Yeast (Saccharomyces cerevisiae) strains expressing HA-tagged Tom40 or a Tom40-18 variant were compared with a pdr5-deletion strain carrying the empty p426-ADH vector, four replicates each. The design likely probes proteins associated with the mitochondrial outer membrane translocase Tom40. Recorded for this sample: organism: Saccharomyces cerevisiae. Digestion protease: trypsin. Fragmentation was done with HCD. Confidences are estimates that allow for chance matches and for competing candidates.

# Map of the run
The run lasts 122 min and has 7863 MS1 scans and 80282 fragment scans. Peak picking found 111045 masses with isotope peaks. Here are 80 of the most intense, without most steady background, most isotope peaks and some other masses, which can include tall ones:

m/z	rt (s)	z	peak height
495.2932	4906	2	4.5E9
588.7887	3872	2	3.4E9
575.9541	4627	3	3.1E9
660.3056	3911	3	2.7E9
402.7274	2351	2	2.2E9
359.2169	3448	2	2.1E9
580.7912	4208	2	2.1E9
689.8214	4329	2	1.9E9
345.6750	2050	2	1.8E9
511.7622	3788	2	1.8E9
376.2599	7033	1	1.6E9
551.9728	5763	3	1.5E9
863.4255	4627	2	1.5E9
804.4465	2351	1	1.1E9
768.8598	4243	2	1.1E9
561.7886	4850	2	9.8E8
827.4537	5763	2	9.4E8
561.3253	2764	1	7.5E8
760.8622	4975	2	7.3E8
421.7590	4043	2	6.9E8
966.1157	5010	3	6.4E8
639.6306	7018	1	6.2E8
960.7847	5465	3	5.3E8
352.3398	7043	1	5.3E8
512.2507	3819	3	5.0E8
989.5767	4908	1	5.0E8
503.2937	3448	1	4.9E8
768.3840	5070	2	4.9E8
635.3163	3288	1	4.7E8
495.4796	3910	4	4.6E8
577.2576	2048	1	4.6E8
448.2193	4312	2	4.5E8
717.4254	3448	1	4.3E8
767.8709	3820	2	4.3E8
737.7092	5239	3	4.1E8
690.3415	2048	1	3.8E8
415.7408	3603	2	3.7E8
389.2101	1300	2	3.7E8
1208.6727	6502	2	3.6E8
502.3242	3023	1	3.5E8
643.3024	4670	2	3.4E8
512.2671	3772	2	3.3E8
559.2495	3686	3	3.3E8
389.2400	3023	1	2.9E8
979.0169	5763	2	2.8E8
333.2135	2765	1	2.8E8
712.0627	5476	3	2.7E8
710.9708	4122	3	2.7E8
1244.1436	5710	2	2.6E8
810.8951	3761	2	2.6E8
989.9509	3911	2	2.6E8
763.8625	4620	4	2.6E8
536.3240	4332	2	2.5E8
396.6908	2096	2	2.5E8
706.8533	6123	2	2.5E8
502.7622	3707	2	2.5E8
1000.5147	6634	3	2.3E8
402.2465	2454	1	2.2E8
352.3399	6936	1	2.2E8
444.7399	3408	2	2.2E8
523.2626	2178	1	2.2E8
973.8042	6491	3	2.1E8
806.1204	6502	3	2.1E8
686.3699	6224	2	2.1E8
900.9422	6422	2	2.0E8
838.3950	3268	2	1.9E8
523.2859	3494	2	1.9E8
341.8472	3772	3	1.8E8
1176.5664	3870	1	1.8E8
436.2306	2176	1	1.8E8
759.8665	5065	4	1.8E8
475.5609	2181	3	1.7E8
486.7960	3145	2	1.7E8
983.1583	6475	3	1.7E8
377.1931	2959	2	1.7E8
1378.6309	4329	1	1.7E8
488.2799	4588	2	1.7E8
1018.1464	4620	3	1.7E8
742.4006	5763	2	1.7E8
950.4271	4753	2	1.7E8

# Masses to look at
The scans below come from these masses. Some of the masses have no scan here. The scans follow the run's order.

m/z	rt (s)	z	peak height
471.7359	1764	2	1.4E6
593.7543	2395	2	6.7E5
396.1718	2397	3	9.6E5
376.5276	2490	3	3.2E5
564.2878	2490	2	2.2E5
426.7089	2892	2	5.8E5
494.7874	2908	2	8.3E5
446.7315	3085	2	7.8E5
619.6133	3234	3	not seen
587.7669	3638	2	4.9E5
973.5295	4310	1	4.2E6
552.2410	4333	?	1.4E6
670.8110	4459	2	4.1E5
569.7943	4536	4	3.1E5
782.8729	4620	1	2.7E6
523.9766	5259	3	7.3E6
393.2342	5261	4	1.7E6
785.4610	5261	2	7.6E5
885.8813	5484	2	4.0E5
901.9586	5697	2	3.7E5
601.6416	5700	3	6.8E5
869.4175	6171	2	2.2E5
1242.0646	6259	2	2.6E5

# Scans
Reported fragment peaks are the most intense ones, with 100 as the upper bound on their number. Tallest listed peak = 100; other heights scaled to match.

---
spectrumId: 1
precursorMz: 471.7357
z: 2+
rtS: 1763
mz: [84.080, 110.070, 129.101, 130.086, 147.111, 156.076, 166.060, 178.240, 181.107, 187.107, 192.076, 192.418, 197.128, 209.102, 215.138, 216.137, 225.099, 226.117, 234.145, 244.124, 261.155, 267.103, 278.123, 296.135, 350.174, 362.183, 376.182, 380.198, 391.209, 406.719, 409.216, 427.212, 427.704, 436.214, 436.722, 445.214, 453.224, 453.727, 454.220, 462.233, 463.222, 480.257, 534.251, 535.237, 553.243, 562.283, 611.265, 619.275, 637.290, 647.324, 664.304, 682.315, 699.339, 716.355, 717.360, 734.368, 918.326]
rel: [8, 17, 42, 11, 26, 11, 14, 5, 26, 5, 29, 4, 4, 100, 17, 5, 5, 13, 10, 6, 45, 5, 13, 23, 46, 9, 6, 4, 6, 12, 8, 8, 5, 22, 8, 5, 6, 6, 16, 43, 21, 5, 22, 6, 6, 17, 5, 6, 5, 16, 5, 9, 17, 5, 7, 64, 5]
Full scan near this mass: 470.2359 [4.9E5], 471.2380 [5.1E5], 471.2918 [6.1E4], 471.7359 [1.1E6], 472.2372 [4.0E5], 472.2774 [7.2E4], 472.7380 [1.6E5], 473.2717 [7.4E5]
Sequences that fit:
- AHSIASDNK	99%
Fragment annotation: 209.102 b2; 734.368 y7; 261.155 y2; 129.101 y1-18; 147.111 y1; 181.107 a2; 296.135 b3; 534.251 y5; 436.214 y8^2+; 463.222 y4; 110.070 imm. H; 647.324 y6; 278.123 b3-18; 130.086 y1-17; 682.315 b7; 84.080 imm. K-17; 427.212 y8-18^2+; 409.216 b4; 391.209 b4-18; 376.182 y3; 480.257 b5; 664.304 b7-18; 225.099 int HS; 716.355 y7-18; 427.704 y8-17^2+

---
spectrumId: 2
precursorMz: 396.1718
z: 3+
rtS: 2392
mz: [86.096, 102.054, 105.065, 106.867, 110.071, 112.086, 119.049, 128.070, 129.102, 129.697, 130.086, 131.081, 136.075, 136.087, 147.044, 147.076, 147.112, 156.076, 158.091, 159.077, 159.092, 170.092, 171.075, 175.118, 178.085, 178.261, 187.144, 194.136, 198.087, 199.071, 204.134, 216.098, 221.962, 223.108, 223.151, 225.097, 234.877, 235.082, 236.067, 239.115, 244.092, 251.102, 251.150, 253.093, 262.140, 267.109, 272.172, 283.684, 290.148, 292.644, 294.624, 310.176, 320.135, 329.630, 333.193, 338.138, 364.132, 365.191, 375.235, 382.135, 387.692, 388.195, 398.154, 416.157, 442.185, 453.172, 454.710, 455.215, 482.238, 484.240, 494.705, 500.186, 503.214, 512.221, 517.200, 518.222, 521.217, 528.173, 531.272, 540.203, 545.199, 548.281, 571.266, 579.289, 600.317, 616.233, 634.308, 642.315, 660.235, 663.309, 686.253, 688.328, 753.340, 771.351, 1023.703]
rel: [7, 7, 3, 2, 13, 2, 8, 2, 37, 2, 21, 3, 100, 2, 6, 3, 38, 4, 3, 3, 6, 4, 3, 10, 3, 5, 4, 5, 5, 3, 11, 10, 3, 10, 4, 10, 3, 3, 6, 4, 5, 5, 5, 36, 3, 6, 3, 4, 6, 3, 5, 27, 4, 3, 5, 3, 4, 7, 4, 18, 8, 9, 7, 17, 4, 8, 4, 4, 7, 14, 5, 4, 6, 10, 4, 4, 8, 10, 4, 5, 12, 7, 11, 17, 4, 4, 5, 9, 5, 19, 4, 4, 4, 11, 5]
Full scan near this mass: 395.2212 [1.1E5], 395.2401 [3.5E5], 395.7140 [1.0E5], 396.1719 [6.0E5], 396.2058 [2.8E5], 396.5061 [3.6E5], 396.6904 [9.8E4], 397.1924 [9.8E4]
Sequences that fit:
- YDHEASSSYK	99%
Fragment annotation: 136.075 imm. Y; 147.112 y1; 129.102 y1-18; 310.176 y2; 130.086 y1-17; 382.135 int DHE; 416.157 b3; 484.240 y4; 110.071 imm. H; 545.199 b4; 571.266 y5; 771.351 y7; 512.221 y9^2+; 642.315 y6; 453.172 int DHEA; 102.054 imm. E; 503.214 y9-18^2+; 251.102 a2; 455.215 y8^2+ iso1; 454.710 y8^2+; 616.233 b5; 517.200 a4; 753.340 y7-18; 147.076 y2-17^2+

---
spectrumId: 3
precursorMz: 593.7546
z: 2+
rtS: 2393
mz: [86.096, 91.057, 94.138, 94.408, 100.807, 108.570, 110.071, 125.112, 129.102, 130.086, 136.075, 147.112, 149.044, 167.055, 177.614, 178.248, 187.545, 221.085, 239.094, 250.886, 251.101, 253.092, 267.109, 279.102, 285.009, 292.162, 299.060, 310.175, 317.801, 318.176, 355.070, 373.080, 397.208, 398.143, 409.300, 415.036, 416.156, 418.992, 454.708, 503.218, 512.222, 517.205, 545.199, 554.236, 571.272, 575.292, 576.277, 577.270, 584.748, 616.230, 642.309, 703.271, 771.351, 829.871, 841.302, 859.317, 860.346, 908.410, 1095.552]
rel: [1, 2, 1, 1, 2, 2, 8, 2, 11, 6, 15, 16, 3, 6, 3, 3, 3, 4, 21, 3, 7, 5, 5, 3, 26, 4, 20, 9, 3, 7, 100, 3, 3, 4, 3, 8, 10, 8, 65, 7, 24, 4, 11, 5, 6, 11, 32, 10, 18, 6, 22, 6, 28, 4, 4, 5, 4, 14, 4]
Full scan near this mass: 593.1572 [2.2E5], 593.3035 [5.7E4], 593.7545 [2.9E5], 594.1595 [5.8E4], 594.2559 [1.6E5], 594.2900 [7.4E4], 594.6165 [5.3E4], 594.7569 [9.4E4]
Same neutral mass as scan 2, in a different charge state and at about the same time. Shared peaks include scan 2's b5, y1, y2, y5, y6, y7, y8^2+ and y9^2+.
Sequences that fit:
- YDHEASSSYK	99%
Fragment annotation: 454.708 y8^2+; 771.351 y7; 512.222 y9^2+; 642.309 y6; 584.748 prec-18^2+; 147.112 y1; 136.075 imm. Y; 908.410 y8; 129.102 y1-18; 545.199 b4; 416.156 b3; 310.175 y2; 110.071 imm. H; 251.101 a2; 503.218 y9-18^2+; 130.086 y1-17; 616.230 b5; 703.271 b6; 571.272 y5; 253.092 int DH; 859.317 b8-18; 267.109 int HE; 292.162 y2-18; 398.143 b3-18; 517.205 a4; 397.208 y3

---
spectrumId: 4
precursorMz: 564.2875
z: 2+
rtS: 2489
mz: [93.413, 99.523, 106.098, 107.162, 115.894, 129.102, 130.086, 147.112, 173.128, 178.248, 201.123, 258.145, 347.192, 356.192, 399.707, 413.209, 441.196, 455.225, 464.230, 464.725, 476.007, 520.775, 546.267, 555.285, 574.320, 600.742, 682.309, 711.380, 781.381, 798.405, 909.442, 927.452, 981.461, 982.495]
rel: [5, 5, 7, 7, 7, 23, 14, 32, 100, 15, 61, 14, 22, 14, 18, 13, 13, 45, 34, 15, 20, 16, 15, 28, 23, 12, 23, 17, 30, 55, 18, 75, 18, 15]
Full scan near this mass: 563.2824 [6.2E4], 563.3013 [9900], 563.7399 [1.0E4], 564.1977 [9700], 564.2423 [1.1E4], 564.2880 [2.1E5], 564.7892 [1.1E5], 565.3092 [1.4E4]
Sequences that fit:
- SLESHQVAEK	99%
Fragment annotation: 173.128 a2; 927.452 y8; 201.123 b2; 798.405 y7; 455.225 y8-18^2+; 464.230 y8^2+; 147.112 y1; 781.381 b7; 555.285 prec-18^2+; 129.102 y1-18; 574.320 y5; 682.309 b6; 347.192 y3; 981.461 b9; 909.442 y8-18; 399.707 y7^2+; 711.380 y6; 520.775 y9^2+; 130.086 y1-17; 356.192 y6^2+; 258.145 y2-18

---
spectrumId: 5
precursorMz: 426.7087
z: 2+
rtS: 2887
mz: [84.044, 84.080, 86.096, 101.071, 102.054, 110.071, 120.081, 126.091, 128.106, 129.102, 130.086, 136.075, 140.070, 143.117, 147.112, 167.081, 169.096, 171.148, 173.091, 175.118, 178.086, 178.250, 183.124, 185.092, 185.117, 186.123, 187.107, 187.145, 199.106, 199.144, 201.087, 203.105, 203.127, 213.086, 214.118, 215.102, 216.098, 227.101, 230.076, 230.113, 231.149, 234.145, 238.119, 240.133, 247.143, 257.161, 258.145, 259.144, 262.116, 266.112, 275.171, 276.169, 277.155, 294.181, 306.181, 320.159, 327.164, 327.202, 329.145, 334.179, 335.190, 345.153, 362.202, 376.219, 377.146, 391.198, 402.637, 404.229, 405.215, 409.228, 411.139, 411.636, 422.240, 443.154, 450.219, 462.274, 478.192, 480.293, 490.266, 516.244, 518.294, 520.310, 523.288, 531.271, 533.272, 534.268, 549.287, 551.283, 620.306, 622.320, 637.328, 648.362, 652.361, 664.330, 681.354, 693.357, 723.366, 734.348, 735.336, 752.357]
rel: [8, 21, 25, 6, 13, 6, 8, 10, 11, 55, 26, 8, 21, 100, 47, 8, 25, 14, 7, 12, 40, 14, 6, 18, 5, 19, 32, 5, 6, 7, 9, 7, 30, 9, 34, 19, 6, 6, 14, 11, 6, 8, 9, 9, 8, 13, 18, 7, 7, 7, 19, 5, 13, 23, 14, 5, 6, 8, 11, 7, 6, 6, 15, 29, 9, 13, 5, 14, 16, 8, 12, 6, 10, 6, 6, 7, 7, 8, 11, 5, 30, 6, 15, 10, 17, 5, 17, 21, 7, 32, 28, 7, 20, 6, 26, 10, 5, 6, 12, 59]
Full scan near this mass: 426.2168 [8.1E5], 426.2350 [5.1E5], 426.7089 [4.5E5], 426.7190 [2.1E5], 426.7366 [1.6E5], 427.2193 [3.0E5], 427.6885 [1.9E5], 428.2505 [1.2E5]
Sequences that fit:
- ETAEQFK	95%
Fragment annotation: 129.102 y1-18; 147.112 y1; 622.320 y5; 130.086 y1-17; 294.181 y2; 84.080 imm. K-17; 551.283 y4; 533.272 y4-18; 405.215 y3-17; 404.229 y3-18; 102.054 a1; 277.155 y2-17; 422.240 y3; 213.086 b2-18; 84.044 imm. E-18; 120.081 imm. F; 203.105 a2; 101.071 imm. Q; 276.169 y2-18; 723.366 y6

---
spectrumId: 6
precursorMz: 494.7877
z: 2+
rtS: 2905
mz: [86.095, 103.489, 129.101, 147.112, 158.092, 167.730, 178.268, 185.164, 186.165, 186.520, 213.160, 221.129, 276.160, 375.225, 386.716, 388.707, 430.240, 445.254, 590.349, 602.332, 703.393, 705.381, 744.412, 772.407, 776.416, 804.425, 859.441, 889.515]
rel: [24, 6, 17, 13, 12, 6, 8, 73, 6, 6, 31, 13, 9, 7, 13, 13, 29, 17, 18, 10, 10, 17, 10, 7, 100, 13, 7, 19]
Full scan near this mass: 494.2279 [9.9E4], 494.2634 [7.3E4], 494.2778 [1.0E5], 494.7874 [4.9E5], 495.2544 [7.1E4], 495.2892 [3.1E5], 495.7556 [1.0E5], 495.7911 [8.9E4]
Sequences that fit:
- VLADSKLDK	99%
Fragment annotation: 776.416 y7; 185.164 a2; 213.160 b2; 86.095 imm. L/I; 889.515 y8; 590.349 y5; 445.254 y8^2+; 129.101 y1-18; 705.381 y6; 388.707 y7^2+; 147.112 y1; 375.225 y3

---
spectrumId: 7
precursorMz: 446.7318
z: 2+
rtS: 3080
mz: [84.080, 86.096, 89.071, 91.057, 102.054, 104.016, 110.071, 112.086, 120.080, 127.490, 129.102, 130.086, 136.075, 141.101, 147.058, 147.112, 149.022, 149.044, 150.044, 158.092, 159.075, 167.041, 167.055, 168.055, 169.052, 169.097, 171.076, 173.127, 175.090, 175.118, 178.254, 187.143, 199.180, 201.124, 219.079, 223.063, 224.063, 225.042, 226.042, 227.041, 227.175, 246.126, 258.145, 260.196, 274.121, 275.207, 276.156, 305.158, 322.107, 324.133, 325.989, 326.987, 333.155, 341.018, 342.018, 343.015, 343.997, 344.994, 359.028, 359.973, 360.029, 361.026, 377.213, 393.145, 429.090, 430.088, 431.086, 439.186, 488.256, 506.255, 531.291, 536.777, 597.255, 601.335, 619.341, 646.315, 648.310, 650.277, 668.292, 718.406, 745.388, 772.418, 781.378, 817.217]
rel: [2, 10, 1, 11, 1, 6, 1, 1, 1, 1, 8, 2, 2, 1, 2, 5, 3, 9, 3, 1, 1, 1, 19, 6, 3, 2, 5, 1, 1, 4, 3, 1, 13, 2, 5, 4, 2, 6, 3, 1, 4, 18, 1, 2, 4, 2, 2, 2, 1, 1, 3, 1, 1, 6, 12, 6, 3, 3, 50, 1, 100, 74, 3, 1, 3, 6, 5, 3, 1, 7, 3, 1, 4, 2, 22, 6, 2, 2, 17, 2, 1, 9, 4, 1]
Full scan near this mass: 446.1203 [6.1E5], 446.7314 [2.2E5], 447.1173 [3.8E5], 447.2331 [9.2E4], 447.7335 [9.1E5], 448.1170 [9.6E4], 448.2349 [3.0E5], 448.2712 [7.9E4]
Sequences that fit:
- C[+71.0371]VIETTR	90%
Fragment annotation: 619.341 y5; 246.126 a2; 86.096 imm. L/I; 506.255 y4; 274.121 b2; 175.118 y1; 377.213 y3; 147.058 a1; 718.406 y6; 112.086 imm. R-17; 102.054 imm. E; 158.092 y1-17

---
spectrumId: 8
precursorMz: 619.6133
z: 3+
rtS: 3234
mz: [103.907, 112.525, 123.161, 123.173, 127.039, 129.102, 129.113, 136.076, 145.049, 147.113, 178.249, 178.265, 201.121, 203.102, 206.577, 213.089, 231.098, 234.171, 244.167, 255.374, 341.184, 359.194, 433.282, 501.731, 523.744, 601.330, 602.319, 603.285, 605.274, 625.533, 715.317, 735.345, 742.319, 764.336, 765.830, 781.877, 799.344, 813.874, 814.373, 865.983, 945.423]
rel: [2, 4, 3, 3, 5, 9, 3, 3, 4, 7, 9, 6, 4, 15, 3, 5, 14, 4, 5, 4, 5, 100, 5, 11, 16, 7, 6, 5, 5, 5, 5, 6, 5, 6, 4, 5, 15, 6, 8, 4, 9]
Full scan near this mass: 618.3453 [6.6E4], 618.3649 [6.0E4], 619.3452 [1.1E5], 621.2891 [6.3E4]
Sequences that fit:
- TEVNKEEDLGDM(+15.99)SM(+15.99)VK	90%
Fragment annotation: 799.344 y7; 203.102 a2; 231.098 b2; 129.102 y1-18; 945.423 b8; 814.373 y14^2+ iso1; 147.113 y1; 813.874 y14^2+; 764.336 y13^2+; 781.877 y14-64^2+; 742.319 y6; 213.089 b2-18

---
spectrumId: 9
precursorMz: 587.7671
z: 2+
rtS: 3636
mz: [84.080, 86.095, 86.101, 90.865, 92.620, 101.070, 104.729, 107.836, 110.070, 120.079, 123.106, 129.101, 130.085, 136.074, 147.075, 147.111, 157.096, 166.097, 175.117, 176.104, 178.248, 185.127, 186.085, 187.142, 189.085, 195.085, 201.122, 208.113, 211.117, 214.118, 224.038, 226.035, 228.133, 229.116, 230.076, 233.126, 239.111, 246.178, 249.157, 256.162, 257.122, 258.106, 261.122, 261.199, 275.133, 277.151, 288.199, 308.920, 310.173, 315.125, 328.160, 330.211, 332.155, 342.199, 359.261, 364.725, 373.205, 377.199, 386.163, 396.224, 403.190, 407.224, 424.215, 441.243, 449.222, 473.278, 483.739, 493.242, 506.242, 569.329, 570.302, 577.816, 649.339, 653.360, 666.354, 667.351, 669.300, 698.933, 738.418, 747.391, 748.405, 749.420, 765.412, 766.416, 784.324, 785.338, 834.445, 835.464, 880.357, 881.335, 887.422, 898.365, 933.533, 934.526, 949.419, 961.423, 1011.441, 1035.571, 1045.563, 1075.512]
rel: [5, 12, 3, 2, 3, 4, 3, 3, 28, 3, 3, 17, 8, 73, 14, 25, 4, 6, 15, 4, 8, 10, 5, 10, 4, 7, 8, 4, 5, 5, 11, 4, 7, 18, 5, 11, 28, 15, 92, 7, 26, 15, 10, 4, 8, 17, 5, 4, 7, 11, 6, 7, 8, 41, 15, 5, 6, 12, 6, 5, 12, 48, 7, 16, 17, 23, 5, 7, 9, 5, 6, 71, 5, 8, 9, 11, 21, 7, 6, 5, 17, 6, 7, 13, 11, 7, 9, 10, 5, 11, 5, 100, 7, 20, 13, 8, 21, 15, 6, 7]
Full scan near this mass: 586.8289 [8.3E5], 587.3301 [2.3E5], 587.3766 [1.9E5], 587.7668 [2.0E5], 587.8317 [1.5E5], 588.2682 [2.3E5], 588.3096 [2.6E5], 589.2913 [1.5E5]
Sequences that fit:
- YLNDYETEK	99%
Fragment annotation: 898.365 y7; 249.157 a2; 136.074 imm. Y; 147.111 y1; 1011.441 y8; 669.300 y5; 277.151 b2; 129.101 y1-18; 377.199 y3; 86.095 imm. L/I; 881.335 y7-17; 784.324 y6; 506.242 y4; 130.085 y1-17; 880.357 y7-18; 84.080 imm. K-17

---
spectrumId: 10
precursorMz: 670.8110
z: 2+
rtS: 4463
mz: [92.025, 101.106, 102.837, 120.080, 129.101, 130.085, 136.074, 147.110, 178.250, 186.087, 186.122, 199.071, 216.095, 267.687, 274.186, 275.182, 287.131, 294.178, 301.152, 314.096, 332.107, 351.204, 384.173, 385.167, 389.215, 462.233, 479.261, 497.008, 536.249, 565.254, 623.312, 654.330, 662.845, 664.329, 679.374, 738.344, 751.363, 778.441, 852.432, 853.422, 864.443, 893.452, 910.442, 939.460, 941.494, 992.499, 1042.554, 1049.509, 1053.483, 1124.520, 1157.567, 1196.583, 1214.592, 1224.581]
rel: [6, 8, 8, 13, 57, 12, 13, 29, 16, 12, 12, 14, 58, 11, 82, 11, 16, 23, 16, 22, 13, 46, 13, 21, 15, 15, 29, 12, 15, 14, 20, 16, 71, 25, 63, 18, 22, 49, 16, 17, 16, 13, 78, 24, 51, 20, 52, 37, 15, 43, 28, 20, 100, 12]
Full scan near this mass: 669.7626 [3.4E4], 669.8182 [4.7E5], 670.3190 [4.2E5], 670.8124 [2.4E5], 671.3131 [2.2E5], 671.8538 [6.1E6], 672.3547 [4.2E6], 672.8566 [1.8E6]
Sequences that fit:
- ESDVGTNC[+71.0371]GLFK	90%
Fragment annotation: 910.442 y8; 129.101 y1-18; 1124.520 y10; 147.110 y1; 294.178 y2; 314.096 b3-18; 992.499 y9-17; 853.422 y7; 199.071 b2-18; 332.107 b3; 120.080 imm. F; 130.085 y1-17; 101.106 imm. K

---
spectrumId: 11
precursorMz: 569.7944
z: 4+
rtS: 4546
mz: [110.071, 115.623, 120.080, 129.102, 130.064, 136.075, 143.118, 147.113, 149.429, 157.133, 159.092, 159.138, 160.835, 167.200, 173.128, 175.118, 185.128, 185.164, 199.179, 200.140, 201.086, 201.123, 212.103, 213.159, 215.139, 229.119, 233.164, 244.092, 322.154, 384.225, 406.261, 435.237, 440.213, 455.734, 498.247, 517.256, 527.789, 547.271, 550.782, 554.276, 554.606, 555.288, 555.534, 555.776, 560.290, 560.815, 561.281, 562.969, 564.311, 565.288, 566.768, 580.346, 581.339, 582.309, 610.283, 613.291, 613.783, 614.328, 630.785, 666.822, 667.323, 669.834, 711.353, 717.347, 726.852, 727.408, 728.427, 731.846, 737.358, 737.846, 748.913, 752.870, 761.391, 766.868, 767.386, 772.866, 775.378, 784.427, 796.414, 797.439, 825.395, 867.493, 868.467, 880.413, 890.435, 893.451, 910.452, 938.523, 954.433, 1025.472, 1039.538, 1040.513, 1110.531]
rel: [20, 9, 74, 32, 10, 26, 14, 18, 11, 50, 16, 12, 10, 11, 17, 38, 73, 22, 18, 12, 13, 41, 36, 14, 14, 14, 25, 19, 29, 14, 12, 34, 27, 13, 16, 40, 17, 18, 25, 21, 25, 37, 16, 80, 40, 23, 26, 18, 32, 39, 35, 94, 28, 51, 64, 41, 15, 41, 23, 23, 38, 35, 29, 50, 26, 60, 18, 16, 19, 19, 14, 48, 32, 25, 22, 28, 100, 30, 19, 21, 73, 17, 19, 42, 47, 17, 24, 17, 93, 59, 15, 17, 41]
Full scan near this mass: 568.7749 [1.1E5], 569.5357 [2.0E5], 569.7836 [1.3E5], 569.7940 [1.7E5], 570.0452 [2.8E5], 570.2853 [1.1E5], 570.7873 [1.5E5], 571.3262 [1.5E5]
Sequences that fit:
- KPGTPVFPNLDPTHSQTFHR	99%
Fragment annotation: 775.378 y6; 580.346 b6; 555.776 y9^2+; 120.080 imm. F; 727.408 b7; 1110.531 y9; 613.291 y10^2+; 560.290 y4; 517.256 y13^3+; 565.288 prec-18^4+; 175.118 y1; 669.834 y11^2+; 440.213 int PNLD; 726.852 y12^2+; 766.868 y13-17^2+; 110.071 imm. H; 547.271 y9-17^2+; 938.523 b9; 498.247 y8-18^2+; 384.225 b4

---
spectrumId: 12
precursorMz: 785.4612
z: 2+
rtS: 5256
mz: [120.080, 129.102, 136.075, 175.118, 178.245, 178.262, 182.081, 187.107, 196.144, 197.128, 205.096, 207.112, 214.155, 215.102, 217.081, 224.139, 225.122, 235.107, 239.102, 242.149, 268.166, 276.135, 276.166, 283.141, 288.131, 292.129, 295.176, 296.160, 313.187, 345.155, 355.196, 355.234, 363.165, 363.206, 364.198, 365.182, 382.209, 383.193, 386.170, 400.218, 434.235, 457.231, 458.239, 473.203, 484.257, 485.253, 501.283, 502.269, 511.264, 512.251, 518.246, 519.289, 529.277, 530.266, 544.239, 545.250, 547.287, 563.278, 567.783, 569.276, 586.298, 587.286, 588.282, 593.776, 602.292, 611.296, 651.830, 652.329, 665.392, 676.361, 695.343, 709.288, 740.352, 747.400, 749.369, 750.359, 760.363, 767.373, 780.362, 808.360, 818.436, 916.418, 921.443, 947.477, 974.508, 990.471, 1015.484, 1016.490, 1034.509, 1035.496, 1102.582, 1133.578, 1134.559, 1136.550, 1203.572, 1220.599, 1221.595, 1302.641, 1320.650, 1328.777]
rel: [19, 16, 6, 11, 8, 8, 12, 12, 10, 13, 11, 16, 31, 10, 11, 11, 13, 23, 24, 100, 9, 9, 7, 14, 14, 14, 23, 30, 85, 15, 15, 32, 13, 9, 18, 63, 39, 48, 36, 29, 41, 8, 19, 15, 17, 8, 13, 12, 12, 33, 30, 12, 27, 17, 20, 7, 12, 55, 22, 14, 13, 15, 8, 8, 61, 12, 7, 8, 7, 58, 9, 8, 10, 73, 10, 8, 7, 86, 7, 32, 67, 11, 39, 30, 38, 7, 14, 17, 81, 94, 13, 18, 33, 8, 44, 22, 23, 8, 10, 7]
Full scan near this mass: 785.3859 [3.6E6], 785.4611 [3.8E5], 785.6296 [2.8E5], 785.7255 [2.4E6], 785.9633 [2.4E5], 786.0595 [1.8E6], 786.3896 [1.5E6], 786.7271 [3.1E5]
Sequences that fit:
- LQLLKPFKPWDGK	90%
Fragment annotation: 242.149 b2; 602.292 y5; 974.508 y8; 355.234 b3; 214.155 a2; 120.080 imm. F; 129.102 y1-18; 225.122 b2-17; 187.107 y2-17; 224.139 b2-18; 1328.777 y11

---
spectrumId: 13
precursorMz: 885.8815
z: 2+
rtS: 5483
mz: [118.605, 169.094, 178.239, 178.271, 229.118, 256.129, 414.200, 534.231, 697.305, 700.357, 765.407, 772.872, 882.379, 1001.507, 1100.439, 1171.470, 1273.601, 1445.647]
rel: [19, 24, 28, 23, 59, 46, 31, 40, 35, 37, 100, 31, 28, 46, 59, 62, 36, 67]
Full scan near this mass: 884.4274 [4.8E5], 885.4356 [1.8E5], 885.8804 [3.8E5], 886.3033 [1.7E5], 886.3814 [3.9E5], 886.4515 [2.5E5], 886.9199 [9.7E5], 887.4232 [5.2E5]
Sequences that fit:
- GTPASWASMNAYSGHSF	90%
Fragment annotation: 1171.470 y11; 1100.439 y10; 256.129 b3; 534.231 y5; 697.305 y6; 414.200 b5; 882.379 y8

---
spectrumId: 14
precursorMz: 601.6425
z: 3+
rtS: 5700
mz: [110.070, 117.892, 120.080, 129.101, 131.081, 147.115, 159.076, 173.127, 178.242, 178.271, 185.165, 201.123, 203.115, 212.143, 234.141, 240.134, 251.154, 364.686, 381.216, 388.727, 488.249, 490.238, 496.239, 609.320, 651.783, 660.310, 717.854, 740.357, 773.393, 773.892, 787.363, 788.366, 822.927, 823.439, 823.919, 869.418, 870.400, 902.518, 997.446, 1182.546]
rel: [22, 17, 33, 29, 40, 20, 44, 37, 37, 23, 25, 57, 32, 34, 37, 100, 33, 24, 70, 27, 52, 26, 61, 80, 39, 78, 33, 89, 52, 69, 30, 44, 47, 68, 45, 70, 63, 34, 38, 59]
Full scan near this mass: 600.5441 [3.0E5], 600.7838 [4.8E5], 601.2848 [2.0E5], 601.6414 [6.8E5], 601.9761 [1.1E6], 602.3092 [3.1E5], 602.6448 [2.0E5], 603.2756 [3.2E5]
Sequences that fit:
- GTVLLHNAQEMLDFSK	99%
Fragment annotation: 240.134 b3-18; 740.357 y6; 609.320 y5; 660.310 y11^2+; 869.418 y7; 381.216 y3; 773.892 y13^2+ iso1; 496.239 y4; 1182.546 y10; 201.123 int TV; 773.393 y13^2+; 822.927 y14^2+; 159.076 b2; 131.081 a2; 651.783 y11-17^2+; 997.446 y8; 234.141 y2; 173.127 int TV-28; 120.080 imm. F; 129.101 y1-18; 490.238 y8-18^2+; 110.070 imm. H; 147.115 y1

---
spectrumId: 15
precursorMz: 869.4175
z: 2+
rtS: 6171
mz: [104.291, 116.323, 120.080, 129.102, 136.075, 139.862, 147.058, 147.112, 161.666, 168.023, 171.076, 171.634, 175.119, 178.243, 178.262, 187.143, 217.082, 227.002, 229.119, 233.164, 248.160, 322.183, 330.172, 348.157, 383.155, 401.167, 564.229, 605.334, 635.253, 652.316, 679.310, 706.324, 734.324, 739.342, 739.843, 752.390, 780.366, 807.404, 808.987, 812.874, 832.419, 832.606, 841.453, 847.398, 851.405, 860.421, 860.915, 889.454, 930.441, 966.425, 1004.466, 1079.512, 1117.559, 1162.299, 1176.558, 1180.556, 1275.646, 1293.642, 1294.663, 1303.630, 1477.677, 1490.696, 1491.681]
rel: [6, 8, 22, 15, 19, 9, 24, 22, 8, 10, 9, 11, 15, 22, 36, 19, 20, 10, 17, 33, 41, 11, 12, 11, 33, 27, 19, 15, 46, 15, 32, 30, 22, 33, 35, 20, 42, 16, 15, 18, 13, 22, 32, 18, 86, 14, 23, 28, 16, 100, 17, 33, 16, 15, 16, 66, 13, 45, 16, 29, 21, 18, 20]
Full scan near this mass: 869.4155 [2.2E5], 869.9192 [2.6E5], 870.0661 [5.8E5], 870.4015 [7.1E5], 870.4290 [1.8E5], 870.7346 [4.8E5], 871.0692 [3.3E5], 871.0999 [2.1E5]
Sequences that fit:
- LFC[+71.0371]GEIDHFKNDTK	90%
Fragment annotation: 248.160 y2; 739.843 y12^2+ iso1; 739.342 y12^2+; 233.164 a2; 679.310 b11-18^2+; 1303.630 y11; 889.454 y7; 860.915 prec-17^2+; 120.080 imm. F; 147.112 y1; 1477.677 y12; 752.390 y6; 1490.696 b12; 812.874 y13^2+; 1004.466 y8; 1117.559 y9; 605.334 y5; 129.102 y1-18; 652.316 y11^2+; 860.421 prec-18^2+

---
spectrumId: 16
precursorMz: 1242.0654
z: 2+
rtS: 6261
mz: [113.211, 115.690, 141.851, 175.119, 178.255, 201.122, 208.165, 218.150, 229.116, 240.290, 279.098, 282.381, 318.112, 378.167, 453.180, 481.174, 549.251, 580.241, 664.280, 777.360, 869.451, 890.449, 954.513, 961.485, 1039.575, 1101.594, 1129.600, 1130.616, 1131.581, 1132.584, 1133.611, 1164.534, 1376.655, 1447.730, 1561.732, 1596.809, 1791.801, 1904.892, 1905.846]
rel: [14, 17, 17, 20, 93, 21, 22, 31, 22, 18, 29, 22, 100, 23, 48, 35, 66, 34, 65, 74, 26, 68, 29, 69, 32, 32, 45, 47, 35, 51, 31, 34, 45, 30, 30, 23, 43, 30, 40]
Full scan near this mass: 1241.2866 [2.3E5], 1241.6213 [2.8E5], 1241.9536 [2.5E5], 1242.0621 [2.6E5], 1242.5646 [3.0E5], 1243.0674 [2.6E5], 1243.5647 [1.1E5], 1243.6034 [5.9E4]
Sequences that fit:
- AMDYVLDDNADEGLALLDESDAK	90%
Fragment annotation: 318.112 b3; 777.360 y7; 961.485 y9; 890.449 y8; 549.251 y5; 664.280 y6; 453.180 a4; 481.174 b4; 1131.581 y11; 580.241 b5; 218.150 y2; 378.167 int DYV; 201.122 y2-17

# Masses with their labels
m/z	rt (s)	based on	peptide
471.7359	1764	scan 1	AHSIASDNK
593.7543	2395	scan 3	YDHEASSSYK
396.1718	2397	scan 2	YDHEASSSYK
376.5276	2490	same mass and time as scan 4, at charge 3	SLESHQVAEK
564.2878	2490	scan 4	SLESHQVAEK
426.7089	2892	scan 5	ETAEQFK
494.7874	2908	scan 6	VLADSKLDK
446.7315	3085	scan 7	C[+71.0371]VIETTR
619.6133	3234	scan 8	TEVNKEEDLGDM(+15.99)SM(+15.99)VK
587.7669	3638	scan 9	YLNDYETEK
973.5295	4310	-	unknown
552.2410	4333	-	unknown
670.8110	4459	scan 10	ESDVGTNC[+71.0371]GLFK
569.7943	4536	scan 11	KPGTPVFPNLDPTHSQTFHR
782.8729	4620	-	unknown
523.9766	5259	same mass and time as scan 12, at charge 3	LQLLKPFKPWDGK
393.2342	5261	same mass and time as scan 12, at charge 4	LQLLKPFKPWDGK
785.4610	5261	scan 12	LQLLKPFKPWDGK
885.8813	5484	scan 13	GTPASWASMNAYSGHSF
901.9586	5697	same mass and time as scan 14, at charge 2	GTVLLHNAQEMLDFSK
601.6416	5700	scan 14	GTVLLHNAQEMLDFSK
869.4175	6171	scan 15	LFC[+71.0371]GEIDHFKNDTK
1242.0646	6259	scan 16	AMDYVLDDNADEGLALLDESDAK